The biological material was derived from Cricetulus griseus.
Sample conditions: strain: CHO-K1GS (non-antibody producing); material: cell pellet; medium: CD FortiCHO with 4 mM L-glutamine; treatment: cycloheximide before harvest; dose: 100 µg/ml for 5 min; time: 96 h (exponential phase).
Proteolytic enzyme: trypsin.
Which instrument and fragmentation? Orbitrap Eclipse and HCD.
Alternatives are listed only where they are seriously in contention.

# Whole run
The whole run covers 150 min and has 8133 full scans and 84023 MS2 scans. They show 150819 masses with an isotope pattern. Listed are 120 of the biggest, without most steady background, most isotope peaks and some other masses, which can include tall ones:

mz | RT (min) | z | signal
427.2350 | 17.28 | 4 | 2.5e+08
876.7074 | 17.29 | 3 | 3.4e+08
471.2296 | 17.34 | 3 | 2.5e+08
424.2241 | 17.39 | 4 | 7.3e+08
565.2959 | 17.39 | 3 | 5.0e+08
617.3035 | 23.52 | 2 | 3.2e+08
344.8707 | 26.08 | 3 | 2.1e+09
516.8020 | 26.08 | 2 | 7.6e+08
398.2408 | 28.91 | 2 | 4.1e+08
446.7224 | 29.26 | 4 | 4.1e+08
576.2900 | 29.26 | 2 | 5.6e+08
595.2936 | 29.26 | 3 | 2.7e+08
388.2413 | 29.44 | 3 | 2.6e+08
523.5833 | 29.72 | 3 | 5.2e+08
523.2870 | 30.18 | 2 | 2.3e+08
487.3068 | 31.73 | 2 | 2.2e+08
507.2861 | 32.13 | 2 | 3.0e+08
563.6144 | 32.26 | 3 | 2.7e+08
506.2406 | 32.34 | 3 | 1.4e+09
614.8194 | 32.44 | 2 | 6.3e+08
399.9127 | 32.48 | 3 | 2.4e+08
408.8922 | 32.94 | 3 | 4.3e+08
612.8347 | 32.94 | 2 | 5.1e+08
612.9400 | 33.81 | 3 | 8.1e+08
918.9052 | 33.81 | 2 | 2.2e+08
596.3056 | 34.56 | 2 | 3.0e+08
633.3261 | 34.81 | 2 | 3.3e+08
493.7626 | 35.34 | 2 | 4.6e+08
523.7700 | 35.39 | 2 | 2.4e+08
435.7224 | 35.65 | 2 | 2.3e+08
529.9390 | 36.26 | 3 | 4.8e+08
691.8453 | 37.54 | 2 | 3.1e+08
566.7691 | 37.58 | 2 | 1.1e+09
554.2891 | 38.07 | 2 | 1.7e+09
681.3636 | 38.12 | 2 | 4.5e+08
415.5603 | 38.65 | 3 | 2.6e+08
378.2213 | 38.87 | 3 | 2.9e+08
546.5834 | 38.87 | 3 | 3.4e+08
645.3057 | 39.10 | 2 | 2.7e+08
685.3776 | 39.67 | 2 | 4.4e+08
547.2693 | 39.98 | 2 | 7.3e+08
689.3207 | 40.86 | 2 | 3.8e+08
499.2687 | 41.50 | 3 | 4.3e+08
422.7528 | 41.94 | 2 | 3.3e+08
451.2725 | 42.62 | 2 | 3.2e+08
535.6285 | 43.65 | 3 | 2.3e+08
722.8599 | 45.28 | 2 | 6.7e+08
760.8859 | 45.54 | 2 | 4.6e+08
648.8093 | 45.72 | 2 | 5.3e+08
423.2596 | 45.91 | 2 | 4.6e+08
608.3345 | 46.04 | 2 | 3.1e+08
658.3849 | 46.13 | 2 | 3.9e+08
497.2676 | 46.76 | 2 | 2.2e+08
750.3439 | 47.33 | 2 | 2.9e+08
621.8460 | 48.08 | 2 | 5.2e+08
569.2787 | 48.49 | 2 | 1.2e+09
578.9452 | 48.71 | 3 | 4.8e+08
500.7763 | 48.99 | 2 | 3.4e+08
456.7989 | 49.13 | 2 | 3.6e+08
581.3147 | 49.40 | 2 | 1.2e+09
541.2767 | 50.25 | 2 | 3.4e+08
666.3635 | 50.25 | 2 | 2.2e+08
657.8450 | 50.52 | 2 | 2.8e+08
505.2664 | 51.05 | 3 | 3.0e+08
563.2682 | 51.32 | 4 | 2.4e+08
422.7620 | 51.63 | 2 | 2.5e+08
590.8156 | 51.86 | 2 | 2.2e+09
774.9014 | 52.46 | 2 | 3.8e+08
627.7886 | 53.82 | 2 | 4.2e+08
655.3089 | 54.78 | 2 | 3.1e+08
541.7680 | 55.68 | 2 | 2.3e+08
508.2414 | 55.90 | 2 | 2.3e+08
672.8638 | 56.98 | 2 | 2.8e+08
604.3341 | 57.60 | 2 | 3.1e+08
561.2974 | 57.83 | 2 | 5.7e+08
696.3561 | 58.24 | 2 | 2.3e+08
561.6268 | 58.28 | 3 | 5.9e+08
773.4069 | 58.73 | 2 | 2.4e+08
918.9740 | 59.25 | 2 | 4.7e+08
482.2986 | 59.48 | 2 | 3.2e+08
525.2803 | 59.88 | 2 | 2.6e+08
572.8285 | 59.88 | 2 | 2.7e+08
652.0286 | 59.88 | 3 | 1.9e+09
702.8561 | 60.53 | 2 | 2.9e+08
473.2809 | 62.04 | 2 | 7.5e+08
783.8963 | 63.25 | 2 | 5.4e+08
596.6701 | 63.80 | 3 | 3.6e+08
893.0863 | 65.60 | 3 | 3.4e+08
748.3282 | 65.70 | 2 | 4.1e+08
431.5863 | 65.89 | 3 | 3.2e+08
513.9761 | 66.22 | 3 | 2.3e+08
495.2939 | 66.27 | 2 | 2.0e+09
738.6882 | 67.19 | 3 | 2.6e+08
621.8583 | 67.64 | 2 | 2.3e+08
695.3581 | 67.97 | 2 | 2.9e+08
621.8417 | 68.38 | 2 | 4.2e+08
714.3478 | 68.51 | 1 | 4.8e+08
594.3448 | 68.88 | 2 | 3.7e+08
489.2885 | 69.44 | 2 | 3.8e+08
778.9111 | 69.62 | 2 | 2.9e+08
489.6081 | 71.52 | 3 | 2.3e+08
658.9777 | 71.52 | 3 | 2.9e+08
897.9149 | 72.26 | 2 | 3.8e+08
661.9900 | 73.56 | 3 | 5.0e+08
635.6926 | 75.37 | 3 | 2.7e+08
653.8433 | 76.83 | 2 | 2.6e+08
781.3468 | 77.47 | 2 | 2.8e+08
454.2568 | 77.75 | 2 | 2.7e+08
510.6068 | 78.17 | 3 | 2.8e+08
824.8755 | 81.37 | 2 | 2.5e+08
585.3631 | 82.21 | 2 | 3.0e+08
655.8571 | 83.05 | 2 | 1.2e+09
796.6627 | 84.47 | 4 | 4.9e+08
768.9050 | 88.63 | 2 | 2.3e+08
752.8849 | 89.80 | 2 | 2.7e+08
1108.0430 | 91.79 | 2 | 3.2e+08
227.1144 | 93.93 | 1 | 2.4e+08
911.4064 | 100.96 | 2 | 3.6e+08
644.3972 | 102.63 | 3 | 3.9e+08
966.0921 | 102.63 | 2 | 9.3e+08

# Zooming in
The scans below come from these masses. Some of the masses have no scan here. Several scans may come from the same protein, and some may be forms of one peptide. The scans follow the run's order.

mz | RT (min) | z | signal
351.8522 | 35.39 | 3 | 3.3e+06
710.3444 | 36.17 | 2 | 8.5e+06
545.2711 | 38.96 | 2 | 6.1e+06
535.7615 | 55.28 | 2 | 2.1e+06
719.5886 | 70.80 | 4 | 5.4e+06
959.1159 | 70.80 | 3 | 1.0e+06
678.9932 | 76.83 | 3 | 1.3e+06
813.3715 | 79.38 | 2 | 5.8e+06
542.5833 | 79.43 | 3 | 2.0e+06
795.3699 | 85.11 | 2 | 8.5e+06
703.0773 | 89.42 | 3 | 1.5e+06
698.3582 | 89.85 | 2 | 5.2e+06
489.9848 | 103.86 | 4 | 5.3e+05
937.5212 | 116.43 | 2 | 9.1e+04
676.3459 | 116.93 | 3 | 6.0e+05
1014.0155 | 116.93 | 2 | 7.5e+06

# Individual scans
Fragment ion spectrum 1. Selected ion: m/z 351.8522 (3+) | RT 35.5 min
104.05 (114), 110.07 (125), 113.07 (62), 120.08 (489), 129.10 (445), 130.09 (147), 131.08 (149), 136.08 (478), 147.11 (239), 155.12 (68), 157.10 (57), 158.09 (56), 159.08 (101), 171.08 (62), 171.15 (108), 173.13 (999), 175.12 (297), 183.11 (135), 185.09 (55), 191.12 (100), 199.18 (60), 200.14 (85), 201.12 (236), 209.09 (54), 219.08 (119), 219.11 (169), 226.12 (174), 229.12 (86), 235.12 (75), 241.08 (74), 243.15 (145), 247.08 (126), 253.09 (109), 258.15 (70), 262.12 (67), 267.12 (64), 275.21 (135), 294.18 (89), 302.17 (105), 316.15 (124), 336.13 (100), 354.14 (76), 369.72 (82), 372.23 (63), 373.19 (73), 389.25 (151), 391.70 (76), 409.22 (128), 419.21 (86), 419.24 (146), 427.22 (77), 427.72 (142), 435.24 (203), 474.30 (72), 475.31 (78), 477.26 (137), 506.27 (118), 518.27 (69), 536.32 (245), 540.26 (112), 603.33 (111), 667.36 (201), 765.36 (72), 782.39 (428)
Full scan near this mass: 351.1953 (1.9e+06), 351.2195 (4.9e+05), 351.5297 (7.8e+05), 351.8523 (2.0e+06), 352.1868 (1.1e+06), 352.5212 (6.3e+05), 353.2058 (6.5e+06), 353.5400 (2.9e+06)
Best candidate: ASLDMFNKK (99%)
From: Hydroxymethylglutaryl-CoA synthase (Hmgcs2, G3HP76)
Fragment annotation: 104.05: M immonium | 120.08: F immonium | 129.10: y1-H2O | 130.09: y1-NH3 | 131.08: a2 | 147.11: y1 | 159.08: b2 | 275.21: y2 | 316.15: internal SLD | 372.23: y3-NH3 | 389.25: y3 | 391.70: y6^2+ | 536.32: y4 | 667.36: y5 | 765.36: y6-NH3 | 782.39: y6

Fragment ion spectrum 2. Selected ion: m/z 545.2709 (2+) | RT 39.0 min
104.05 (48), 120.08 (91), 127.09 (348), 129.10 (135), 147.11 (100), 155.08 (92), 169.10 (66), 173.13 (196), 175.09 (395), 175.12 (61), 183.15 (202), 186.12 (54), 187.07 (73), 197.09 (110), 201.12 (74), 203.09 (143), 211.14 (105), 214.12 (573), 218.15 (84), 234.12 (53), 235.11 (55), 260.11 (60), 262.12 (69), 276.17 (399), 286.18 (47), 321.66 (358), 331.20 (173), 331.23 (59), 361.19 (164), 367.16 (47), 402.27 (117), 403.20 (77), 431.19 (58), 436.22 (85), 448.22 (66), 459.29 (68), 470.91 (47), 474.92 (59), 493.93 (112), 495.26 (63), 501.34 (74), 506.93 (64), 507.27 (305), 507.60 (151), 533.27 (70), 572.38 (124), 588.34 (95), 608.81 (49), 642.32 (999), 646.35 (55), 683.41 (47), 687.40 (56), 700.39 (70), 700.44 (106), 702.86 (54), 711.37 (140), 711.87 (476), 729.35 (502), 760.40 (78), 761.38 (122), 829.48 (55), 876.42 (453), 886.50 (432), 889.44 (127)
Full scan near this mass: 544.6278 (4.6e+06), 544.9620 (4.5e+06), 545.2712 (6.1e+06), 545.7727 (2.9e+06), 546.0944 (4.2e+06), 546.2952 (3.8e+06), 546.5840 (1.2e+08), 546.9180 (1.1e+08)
Best candidate: VNFSPPGDTR (99%)
From: Hydroxymethylglutaryl-CoA synthase (Hmgcs2, G3HP76)
Fragment annotation: 120.08: F immonium | 175.12: y1 | 186.12: a2 | 197.09: b2-NH3 | 214.12: b2 | 276.17: y2 | 321.66: y6^2+ | 361.19: b3 | 367.16: internal PPGD | 431.19: b4-NH3 | 448.22: b4 | 642.32: b6 | 729.35: y7 | 876.42: y8
Further peaks fit a co-eluting peptide: AMGEQAVALAK/2 at m/z 544.79, with 147.11: y1 | 203.09: b2 | 218.15: y2 | 260.11: b3 | 331.23: y3 | 402.27: y4 | 501.34: y5 | 572.38: y6 | 700.44: y7 | 829.48: y8 | 886.50: y9

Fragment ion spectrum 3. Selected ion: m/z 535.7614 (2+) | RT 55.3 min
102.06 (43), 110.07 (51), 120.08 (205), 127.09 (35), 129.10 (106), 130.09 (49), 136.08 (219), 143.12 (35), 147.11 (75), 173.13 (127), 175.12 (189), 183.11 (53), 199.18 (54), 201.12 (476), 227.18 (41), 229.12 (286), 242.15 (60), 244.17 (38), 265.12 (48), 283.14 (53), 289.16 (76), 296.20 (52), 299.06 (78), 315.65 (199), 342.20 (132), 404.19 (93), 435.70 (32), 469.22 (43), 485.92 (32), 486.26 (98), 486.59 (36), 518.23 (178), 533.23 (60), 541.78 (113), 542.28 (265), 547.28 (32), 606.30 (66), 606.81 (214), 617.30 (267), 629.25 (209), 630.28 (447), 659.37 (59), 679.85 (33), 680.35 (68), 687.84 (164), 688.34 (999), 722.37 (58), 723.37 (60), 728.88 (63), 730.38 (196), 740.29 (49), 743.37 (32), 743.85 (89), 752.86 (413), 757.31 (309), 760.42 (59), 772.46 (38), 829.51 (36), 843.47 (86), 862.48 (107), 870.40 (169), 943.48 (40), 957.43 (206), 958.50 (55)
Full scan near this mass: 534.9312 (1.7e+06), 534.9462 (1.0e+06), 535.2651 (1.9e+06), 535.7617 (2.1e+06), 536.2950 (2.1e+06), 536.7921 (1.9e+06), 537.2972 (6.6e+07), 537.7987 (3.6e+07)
Best candidate: LSIQC(+57.02)YMR (99%)
From: Hydroxymethylglutaryl-CoA synthase (Hmgcs2, G3HP76)
Fragment annotation: 136.08: Y immonium | 173.13: a2 | 175.12: y1 | 183.11: b2-H2O | 201.12: b2 | 296.20: b3-H2O | 435.70: y6^2+ | 469.22: y3 | 629.25: y4 | 740.29: y5-NH3 | 757.31: y5 | 870.40: y6 | 957.43: y7

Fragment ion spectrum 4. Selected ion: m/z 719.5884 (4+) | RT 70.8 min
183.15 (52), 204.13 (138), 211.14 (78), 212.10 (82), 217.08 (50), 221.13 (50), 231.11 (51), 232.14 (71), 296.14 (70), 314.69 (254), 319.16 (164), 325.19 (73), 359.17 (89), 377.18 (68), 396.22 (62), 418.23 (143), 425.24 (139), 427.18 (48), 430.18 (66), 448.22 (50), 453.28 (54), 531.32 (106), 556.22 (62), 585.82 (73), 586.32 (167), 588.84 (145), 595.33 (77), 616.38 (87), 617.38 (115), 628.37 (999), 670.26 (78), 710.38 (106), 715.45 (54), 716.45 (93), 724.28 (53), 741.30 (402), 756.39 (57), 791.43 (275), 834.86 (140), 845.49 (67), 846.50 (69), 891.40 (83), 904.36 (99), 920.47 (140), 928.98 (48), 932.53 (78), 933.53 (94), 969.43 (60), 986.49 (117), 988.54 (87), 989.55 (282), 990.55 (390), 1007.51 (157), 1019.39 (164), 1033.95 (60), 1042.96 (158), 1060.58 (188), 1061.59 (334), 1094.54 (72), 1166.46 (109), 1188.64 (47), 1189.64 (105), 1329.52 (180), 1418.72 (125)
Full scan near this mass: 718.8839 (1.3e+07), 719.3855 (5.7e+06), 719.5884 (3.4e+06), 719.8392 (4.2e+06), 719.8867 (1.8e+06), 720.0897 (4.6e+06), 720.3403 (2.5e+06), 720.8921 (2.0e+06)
Best candidate: GTHMENAYDFYKPNLSSEYPLVDGK (99%)
From: Hydroxymethylglutaryl-CoA synthase (Hmgcs2, G3HP76)
Fragment annotation: 183.15: internal PL-CO | 204.13: y2 | 211.14: internal PL | 212.10: internal PN | 217.08: internal SE | 296.14: b3 | 314.69: y6^2+ | 319.16: y3 | 325.19: internal PNL | 396.22: y7^2+ | 418.23: y4 | 425.24: internal PLVD | 427.18: b4 | 453.28: internal KPNL | 531.32: y5 | 556.22: b5 | 628.37: y6 | 670.26: b6 | 724.28: b7-NH3 | 741.30: b7 | 791.43: y7 | 834.86: b14^2+ | 891.40: b15^2+ | 904.36: b8 | 920.47: y8 | 928.98: y16^2+ | 969.43: b17-H2O^2+ | 986.49: y17^2+ | 1007.51: y9 | 1019.39: b9 | 1033.95: b18-H2O^2+ | 1042.96: b18^2+ | 1094.54: y10 | 1166.46: b10 | 1329.52: b11 | 1418.72: y13

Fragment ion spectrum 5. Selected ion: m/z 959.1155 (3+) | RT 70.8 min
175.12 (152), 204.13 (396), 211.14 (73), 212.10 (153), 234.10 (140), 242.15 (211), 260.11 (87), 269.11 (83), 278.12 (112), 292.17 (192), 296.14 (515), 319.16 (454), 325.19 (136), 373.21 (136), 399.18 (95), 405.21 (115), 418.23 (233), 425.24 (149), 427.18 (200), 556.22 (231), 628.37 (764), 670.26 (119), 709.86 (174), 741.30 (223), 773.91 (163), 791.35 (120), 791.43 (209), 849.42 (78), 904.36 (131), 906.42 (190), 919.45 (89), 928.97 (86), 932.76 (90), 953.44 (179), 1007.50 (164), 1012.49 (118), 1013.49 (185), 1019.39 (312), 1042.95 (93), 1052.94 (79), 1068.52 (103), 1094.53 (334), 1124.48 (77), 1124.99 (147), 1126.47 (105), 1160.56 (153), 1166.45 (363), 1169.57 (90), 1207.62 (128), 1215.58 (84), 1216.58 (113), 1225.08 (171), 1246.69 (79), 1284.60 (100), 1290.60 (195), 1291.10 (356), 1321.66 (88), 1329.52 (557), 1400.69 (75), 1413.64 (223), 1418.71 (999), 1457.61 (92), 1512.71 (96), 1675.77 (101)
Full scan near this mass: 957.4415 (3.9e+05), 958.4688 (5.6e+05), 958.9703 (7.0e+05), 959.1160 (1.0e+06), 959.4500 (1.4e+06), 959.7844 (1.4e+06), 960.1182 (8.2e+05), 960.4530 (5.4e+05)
The same neutral mass as scan 4, in a different charge state and at about the same time. Recurring here: scan 4's y3, y4, y6, y7, y9, y10, y13 and y16^2+.
Best candidate: GTHMENAYDFYKPNLSSEYPLVDGK (99%)
From: Hydroxymethylglutaryl-CoA synthase (Hmgcs2, G3HP76)
Fragment annotation: 204.13: y2 | 211.14: internal PL | 212.10: internal PN | 269.11: internal HM | 278.12: b3-H2O | 292.17: internal YK | 296.14: b3 | 319.16: y3 | 325.19: internal PNL | 399.18: a4 | 418.23: y4 | 425.24: internal PLVD | 427.18: b4 | 556.22: b5 | 628.37: y6 | 670.26: b6 | 709.86: y13^2+ | 741.30: b7 | 773.91: y14^2+ | 791.43: y7 | 904.36: b8 | 906.42: y23^3+ | 928.97: y16^2+ | 953.44: precursor-NH3^3+ | 1007.50: y9 | 1019.39: b9 | 1042.95: b18^2+ | 1094.53: y10 | 1124.48: b19^2+ | 1124.99: b19^2+ isotope | 1160.56: y20^2+ | 1166.45: b10 | 1207.62: y11 | 1225.08: y21^2+ | 1290.60: y22^2+ | 1291.10: y22^2+ isotope | 1321.66: y12 | 1329.52: b11 | 1400.69: y13-H2O | 1418.71: y13 | 1457.61: b12

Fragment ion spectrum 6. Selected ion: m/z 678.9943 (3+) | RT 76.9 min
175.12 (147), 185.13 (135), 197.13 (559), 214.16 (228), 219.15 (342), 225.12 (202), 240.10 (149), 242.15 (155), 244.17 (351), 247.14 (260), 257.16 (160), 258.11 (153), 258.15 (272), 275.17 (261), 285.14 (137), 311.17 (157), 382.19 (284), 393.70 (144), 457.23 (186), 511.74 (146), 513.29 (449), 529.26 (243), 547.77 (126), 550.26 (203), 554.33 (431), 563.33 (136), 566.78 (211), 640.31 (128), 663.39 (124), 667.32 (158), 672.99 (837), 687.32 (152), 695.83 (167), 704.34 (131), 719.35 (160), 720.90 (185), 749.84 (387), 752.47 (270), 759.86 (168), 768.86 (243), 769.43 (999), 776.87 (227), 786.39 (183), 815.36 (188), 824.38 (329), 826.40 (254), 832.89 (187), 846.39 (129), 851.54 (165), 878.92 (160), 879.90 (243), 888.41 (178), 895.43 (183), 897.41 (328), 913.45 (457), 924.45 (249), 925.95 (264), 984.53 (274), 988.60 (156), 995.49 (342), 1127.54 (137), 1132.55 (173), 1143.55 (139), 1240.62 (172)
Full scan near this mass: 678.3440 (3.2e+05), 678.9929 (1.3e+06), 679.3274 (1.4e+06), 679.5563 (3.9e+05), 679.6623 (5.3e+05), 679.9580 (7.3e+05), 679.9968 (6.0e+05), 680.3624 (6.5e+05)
Best candidate: QLEQEQFHAFEEMIQK (99%)
From: Actin, cytoplasmic 1 (H671_8g19562, A0A061HWQ2)
Fragment annotation: 214.16: a2 | 225.12: b2-NH3 | 242.15: b2 | 257.16: y2-H2O | 258.15: y2-NH3 | 275.17: y2 | 511.74: b8-H2O^2+ | 566.78: y9^2+ | 640.31: y10^2+ | 672.99: precursor-H2O^3+ | 695.83: y11-NH3^2+ | 704.34: y11^2+ | 749.84: b12-H2O^2+ | 759.86: y12-H2O^2+ | 768.86: y12^2+ | 815.36: b13-H2O^2+ | 824.38: y13-NH3^2+ | 832.89: y13^2+ | 888.41: y14-H2O^2+ | 897.41: y14^2+ | 924.45: y7 | 995.49: y8 | 1132.55: y9

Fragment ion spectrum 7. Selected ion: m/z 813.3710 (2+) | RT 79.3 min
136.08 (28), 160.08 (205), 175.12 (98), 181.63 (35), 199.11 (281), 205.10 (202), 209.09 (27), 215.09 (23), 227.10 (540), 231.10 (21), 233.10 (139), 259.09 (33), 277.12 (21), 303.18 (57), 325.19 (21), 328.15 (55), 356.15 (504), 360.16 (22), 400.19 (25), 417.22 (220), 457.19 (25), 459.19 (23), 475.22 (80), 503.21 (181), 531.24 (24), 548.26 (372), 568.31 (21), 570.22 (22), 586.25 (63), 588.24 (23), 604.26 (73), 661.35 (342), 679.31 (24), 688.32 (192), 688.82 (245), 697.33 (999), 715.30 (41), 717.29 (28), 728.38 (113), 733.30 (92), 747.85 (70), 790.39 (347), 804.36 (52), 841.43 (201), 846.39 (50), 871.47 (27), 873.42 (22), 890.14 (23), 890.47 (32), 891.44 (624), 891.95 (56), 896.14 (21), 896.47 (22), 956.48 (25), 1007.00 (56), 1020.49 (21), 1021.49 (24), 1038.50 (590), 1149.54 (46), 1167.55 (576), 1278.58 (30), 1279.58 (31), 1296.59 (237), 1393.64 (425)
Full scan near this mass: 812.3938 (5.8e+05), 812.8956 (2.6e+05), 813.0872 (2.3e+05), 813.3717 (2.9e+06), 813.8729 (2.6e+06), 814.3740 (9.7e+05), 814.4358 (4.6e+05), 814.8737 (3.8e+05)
Best candidate: MTPEEFTEIMNQR (99%)
From: Hydroxymethylglutaryl-CoA synthase (Hmgcs2, G3HP76)
Fragment annotation: 175.12: y1 | 199.11: internal TP | 205.10: a2 | 209.09: internal PE-H2O | 215.09: b2-H2O | 227.10: internal PE | 231.10: internal TE | 233.10: b2 | 259.09: internal EE | 277.12: internal EF | 303.18: y2 | 328.15: internal TPE | 356.15: internal PEE | 400.19: y3-NH3 | 417.22: y3 | 457.19: internal TPEE | 459.19: b4 | 475.22: internal TEIM | 503.21: internal PEEF | 531.24: y4-NH3 | 548.26: y4 | 570.22: b5-H2O | 588.24: b5 | 604.26: internal PEEFT | 661.35: y5 | 688.32: y11-H2O^2+ | 688.82: y11-H2O^2+ isotope | 697.33: y11^2+ | 717.29: b6-H2O | 733.30: internal PEEFTE | 747.85: y12^2+ | 790.39: y6 | 804.36: precursor-H2O^2+ | 873.42: y7-H2O | 891.44: y7 | 1020.49: y8-H2O | 1021.49: y8-NH3 | 1038.50: y8 | 1149.54: y9-H2O | 1167.55: y9 | 1278.58: y10-H2O | 1279.58: y10-H2O isotope | 1296.59: y10 | 1393.64: y11

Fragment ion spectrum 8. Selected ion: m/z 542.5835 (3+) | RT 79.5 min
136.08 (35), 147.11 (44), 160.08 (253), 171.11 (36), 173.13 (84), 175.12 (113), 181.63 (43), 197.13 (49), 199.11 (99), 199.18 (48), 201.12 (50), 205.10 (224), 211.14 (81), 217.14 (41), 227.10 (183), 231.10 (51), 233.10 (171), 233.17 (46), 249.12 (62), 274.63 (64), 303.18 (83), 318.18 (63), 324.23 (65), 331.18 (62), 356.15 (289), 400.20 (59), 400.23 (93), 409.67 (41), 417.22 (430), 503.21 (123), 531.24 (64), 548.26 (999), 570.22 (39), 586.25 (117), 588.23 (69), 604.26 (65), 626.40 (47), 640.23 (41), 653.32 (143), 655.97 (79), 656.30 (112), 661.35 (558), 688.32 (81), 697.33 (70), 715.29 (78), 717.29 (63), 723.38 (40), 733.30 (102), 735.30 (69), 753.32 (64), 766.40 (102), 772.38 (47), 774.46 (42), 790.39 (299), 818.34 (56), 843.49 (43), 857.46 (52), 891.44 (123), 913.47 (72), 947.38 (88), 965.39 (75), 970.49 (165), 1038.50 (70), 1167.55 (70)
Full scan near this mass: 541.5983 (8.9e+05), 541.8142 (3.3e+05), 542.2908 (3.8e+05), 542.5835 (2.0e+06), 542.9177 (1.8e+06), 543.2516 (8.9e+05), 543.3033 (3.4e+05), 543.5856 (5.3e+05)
Same neutral mass as scan 7, at another charge and at about the same time. The peaks in common include that scan's y3, y4, y5, y6, y7, y8, y9 and y11^2+.
Best candidate: MTPEEFTEIMNQR (99%)
From: Hydroxymethylglutaryl-CoA synthase (Hmgcs2, G3HP76)
Fragment annotation: 171.11: internal TP-CO | 175.12: y1 | 199.11: internal TP | 205.10: a2 | 227.10: internal PE | 231.10: internal TE | 233.10: b2 | 249.12: internal FT | 274.63: y4^2+ | 303.18: y2 | 331.18: y5^2+ | 356.15: internal PEE | 400.20: y3-NH3 | 417.22: y3 | 503.21: internal PEEF | 531.24: y4-NH3 | 548.26: y4 | 570.22: b5-H2O | 588.23: b5 | 604.26: internal PEEFT | 661.35: y5 | 688.32: y11-H2O^2+ | 697.33: y11^2+ | 717.29: b6-H2O | 733.30: internal PEEFTE | 735.30: b6 | 772.38: y6-H2O | 790.39: y6 | 818.34: b7-H2O | 891.44: y7 | 947.38: b8-H2O | 965.39: b8 | 1038.50: y8 | 1167.55: y9

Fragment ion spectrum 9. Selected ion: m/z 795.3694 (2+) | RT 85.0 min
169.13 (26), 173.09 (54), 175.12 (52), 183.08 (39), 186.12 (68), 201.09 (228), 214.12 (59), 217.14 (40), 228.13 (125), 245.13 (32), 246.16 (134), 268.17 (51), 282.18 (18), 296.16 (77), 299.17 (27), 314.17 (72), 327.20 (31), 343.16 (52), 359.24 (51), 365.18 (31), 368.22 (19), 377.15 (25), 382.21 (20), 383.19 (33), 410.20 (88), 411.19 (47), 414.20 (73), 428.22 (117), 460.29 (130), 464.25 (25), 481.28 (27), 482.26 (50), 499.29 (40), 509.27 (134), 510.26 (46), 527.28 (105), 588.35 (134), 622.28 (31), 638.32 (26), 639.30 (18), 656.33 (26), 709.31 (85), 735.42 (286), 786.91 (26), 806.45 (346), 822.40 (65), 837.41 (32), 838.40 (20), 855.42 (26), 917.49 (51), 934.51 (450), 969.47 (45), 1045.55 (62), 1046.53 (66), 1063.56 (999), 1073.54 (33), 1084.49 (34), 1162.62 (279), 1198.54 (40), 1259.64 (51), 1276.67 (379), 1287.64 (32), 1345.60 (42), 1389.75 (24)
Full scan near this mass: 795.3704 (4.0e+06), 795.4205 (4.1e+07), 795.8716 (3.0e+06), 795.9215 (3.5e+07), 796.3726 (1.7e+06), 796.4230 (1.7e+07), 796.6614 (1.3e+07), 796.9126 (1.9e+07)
Best candidate: LMFNDFLSSSSDAR (90%)
From: Hydroxymethylglutaryl-CoA synthase (Hmgcs2, G3HP76)
Fragment annotation: 175.12: y1 | 217.14: a2 | 245.13: b2 | 246.16: y2 | 622.28: y6 | 709.31: y7 | 822.40: y8 | 969.47: y9 | 1084.49: y10 | 1198.54: y11 | 1345.60: y12
Further peaks fit a co-eluting peptide: EAINVEQAFQTIAR/2 at m/z 795.42, with 201.09: b2 | 314.17: b3 | 359.24: y3 | 428.22: b4 | 460.29: y4 | 527.28: b5 | 588.35: y5 | 656.33: b6 | 735.42: y6 | 806.45: y7 | 855.42: b8 | 934.51: y8 | 1063.56: y9 | 1162.62: y10 | 1276.67: y11 | 1389.75: y12

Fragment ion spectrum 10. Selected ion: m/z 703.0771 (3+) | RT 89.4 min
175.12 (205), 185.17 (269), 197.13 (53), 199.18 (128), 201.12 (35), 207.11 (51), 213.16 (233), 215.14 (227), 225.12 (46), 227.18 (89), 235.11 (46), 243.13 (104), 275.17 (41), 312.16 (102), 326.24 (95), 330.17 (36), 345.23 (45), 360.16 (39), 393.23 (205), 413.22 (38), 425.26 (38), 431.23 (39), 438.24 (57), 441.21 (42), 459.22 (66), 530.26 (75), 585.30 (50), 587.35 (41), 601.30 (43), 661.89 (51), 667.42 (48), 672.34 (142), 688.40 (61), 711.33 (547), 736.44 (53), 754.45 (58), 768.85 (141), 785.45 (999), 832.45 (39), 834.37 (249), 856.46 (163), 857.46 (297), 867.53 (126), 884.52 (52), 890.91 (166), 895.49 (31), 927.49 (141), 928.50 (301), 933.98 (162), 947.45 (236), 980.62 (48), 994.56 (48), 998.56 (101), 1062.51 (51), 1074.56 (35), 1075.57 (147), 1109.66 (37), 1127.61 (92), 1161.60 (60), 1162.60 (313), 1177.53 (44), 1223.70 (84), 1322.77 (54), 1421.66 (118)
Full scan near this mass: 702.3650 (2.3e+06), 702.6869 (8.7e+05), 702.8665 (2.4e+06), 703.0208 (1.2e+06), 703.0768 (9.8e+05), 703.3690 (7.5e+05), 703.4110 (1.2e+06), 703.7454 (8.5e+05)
Best candidate: SLKPGALSIIENVPTIEGLR (99%)
From: Actin, cytoplasmic 1 (H671_8g19562, A0A061HWQ2)
Fragment annotation: 175.12: y1 | 201.12: b2 | 345.23: y3 | 393.23: y7^2+ | 425.26: b9-H2O^2+ | 587.35: y5 | 661.89: b13^2+ | 667.42: b7 | 688.40: y6 | 736.44: b8-H2O | 754.45: b8 | 785.45: y7 | 867.53: b9 | 884.52: y8 | 980.62: b10 | 998.56: y9 | 1109.66: b11 | 1127.61: y10 | 1223.70: b12 | 1322.77: b13
Further peaks fit a co-eluting peptide: ELSFAALSFYQK/2 at m/z 702.37, with 243.13: b2 | 275.17: y2 | 330.17: b3 | 438.24: y3 | 585.30: y4 | 672.34: y5 | 856.46: y7 | 927.49: y8 | 1074.56: y9 | 1161.60: y10

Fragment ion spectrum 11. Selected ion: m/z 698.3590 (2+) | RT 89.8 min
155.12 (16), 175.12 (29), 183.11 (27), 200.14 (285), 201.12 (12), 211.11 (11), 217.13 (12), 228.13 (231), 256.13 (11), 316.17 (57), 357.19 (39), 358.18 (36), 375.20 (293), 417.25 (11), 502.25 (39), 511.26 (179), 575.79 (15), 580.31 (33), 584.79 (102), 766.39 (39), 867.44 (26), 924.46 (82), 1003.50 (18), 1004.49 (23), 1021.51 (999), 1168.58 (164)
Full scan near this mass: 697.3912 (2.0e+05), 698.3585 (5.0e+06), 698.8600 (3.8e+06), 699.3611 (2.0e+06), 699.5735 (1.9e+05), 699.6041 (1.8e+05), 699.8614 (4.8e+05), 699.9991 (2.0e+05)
Best candidate: NLFPGTWYLER (99%)
From: Hydroxymethylglutaryl-CoA synthase (Hmgcs2, G3HP76)
Fragment annotation: 175.12: y1 | 200.14: a2 | 211.11: b2-NH3 | 228.13: b2 | 256.13: internal PGT | 357.19: b3-H2O | 358.18: b3-NH3 | 375.20: b3 | 417.25: y3 | 502.25: y8-H2O^2+ | 511.26: y8^2+ | 575.79: y9-H2O^2+ | 580.31: y4 | 584.79: y9^2+ | 766.39: y5 | 867.44: y6 | 924.46: y7 | 1003.50: y8-H2O | 1004.49: y8-NH3 | 1021.51: y8 | 1168.58: y9

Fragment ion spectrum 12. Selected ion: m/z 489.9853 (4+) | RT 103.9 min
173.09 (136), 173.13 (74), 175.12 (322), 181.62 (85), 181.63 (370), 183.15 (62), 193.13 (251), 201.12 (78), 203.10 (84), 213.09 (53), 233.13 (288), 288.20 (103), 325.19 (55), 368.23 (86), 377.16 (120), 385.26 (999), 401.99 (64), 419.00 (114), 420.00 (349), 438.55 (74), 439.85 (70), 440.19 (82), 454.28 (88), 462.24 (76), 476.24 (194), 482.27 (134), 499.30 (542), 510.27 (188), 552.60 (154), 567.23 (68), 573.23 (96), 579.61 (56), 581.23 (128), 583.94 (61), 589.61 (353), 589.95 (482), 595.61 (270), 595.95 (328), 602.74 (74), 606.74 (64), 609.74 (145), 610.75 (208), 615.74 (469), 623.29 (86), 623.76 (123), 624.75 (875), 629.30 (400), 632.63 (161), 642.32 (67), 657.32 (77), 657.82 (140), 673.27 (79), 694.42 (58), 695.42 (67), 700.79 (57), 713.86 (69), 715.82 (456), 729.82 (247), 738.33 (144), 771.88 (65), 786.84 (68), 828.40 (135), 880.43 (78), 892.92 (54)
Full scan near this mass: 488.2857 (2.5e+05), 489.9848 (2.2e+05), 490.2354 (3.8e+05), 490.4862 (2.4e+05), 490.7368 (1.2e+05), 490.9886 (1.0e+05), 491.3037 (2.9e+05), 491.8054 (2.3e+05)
Best candidate: no confident match

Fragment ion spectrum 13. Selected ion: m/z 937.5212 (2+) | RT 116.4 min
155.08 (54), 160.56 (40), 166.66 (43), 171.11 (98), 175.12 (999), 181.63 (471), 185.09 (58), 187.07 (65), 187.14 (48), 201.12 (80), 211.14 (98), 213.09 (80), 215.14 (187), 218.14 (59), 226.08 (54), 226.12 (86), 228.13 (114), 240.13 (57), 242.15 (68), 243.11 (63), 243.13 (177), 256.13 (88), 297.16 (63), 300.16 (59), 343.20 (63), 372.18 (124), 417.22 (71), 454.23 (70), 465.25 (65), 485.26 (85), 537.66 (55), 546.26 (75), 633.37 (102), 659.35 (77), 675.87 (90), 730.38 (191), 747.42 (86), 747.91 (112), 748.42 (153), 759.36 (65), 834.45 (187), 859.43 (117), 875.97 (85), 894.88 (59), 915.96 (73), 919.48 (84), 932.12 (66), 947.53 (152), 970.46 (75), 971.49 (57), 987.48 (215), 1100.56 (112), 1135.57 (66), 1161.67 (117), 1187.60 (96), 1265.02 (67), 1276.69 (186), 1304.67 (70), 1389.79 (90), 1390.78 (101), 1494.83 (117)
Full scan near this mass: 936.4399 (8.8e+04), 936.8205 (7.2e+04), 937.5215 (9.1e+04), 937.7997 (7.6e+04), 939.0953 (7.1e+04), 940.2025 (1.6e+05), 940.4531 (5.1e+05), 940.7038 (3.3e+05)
Best candidate: LEELIDTLISNPFLTR (99%)
From: HAUS augmin-like complex subunit 6 isoform X2 (Haus6, A0A9J7JEU7)
Fragment annotation: 175.12: y1 | 215.14: a2 | 243.13: b2 | 372.18: b3 | 485.26: b4 | 633.37: y5 | 730.38: y6-NH3 | 747.42: y6 | 834.45: y7 | 947.53: y8 | 1161.67: y10 | 1276.69: y11 | 1389.79: y12 | 1390.78: y12 isotope

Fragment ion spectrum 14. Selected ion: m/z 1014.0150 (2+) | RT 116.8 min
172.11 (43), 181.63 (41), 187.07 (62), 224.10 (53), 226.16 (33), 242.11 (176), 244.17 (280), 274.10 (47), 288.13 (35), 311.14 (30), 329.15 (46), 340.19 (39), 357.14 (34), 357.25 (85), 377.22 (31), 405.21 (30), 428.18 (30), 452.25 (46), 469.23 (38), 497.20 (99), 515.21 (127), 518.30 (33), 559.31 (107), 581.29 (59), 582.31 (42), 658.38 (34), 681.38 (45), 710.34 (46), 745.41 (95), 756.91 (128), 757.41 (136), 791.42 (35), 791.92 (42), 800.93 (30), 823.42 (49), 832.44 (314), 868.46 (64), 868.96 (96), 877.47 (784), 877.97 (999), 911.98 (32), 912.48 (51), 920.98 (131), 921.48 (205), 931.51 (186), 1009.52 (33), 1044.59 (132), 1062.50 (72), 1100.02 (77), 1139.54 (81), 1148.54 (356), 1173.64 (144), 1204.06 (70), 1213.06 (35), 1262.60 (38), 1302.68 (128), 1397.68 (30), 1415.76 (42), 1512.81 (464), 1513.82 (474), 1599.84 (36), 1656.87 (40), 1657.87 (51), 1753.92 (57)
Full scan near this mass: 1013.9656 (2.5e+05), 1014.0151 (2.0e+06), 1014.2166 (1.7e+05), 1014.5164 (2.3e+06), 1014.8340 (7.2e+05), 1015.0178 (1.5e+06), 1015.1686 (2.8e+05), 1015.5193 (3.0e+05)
Best candidate: DASPGSPLEELVSSVSDLPK (99%)
From: Hydroxymethylglutaryl-CoA synthase (Hmgcs2, G3HP76)
Fragment annotation: 187.07: b2 | 224.10: internal SPG-H2O | 226.16: y2-H2O | 242.11: internal SPG | 244.17: y2 | 274.10: b3 | 329.15: internal SPGS | 340.19: internal PLE | 357.25: y3 | 428.18: b5 | 452.25: internal PGSPL | 469.23: internal PLEE | 497.20: b6-H2O | 515.21: b6 | 559.31: y5 | 581.29: internal PGSPLE | 582.31: internal PLEEL | 658.38: y6 | 681.38: internal PLEELV | 745.41: y7 | 756.91: y14^2+ | 757.41: y14^2+ isotope | 791.42: y15-H2O^2+ | 791.92: y15-H2O^2+ isotope | 832.44: y8 | 868.46: y17-H2O^2+ | 868.96: y17-H2O^2+ isotope | 877.47: y17^2+ | 877.97: y17^2+ isotope | 911.98: y18-H2O^2+ | 912.48: y18-NH3^2+ | 920.98: y18^2+ | 921.48: y18^2+ isotope | 931.51: y9 | 1044.59: y10 | 1173.64: y11 | 1302.68: y12 | 1415.76: y13 | 1512.81: y14 | 1513.82: y14 isotope | 1599.84: y15 | 1656.87: y16 | 1657.87: y16 isotope | 1753.92: y17

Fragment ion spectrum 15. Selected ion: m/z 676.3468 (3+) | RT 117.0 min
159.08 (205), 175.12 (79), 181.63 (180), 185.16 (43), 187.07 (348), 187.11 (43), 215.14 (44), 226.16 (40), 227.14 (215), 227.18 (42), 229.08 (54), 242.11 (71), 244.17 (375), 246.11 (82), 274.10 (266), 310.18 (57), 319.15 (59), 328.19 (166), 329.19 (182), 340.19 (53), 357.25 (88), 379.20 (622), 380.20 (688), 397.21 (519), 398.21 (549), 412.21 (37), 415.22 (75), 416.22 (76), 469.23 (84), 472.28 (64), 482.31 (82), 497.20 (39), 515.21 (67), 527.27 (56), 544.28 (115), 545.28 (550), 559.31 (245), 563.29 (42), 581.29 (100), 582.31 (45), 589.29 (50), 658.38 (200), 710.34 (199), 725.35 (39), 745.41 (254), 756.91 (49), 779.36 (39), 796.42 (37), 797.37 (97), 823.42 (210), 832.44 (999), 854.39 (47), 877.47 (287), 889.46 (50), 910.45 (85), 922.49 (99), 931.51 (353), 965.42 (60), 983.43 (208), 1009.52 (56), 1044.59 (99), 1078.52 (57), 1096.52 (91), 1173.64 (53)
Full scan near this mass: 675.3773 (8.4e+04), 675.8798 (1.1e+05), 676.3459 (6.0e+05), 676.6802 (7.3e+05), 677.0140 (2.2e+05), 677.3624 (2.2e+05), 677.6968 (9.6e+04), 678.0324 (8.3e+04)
Same neutral mass as scan 14, at another charge and at about the same time. Shared peaks include that scan's y6, y7, y8, y9, y10, y11, y14^2+ and y17^2+.
Best candidate: DASPGSPLEELVSSVSDLPK (99%)
From: Hydroxymethylglutaryl-CoA synthase (Hmgcs2, G3HP76)
Fragment annotation: 159.08: a2 | 187.07: b2 | 187.11: internal VS | 226.16: y2-H2O | 227.14: y2-NH3 | 242.11: internal SPG | 244.17: y2 | 246.11: a3 | 274.10: b3 | 340.19: internal PLE | 357.25: y3 | 415.22: internal VSDL | 469.23: internal PLEE | 472.28: y4 | 497.20: b6-H2O | 515.21: b6 | 559.31: y5 | 581.29: internal PGSPLE | 582.31: internal PLEEL | 658.38: y6 | 725.35: b8 | 745.41: y7 | 756.91: y14^2+ | 832.44: y8 | 854.39: b9 | 877.47: y17^2+ | 931.51: y9 | 965.42: b10-H2O | 983.43: b10 | 1044.59: y10 | 1096.52: b11 | 1173.64: y11

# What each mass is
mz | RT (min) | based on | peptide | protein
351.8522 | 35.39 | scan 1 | ASLDMFNKK | Hmgcs2
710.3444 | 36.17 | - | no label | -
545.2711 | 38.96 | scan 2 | VNFSPPGDTR | Hmgcs2
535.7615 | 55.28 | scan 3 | LSIQC(+57.02)YMR | Hmgcs2
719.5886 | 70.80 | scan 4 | GTHMENAYDFYKPNLSSEYPLVDGK | Hmgcs2
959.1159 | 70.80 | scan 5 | GTHMENAYDFYKPNLSSEYPLVDGK | Hmgcs2
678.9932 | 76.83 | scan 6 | QLEQEQFHAFEEMIQK | Actin, cytoplasmic 1 (A0A061HWQ2)
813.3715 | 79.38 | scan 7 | MTPEEFTEIMNQR | Hmgcs2
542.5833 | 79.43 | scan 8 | MTPEEFTEIMNQR | Hmgcs2
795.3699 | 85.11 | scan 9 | LMFNDFLSSSSDAR | Hmgcs2
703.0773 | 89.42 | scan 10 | SLKPGALSIIENVPTIEGLR | Actin, cytoplasmic 1 (A0A061HWQ2)
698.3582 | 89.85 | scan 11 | NLFPGTWYLER | Hmgcs2
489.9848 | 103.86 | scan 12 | no label | -
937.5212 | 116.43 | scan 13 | LEELIDTLISNPFLTR | Haus6
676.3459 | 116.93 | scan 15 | DASPGSPLEELVSSVSDLPK | Hmgcs2
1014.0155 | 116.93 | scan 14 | DASPGSPLEELVSSVSDLPK | Hmgcs2

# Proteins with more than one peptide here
- Scans 1, 2, 3, 4, 5, 7, 8, 9, 11, 14 and 15: 8 peptides of Hydroxymethylglutaryl-CoA synthase (Hmgcs2, G3HP76). These scans cover residues 232-264, 315-328, 359-367, 428-447, 455-467 and 474-494 of its 508 residues.
- Scans 6 and 10: 2 peptides of Actin, cytoplasmic 1 (H671_8g19562, A0A061HWQ2). These scans cover residues 210-225 and 287-306 of its 870 residues.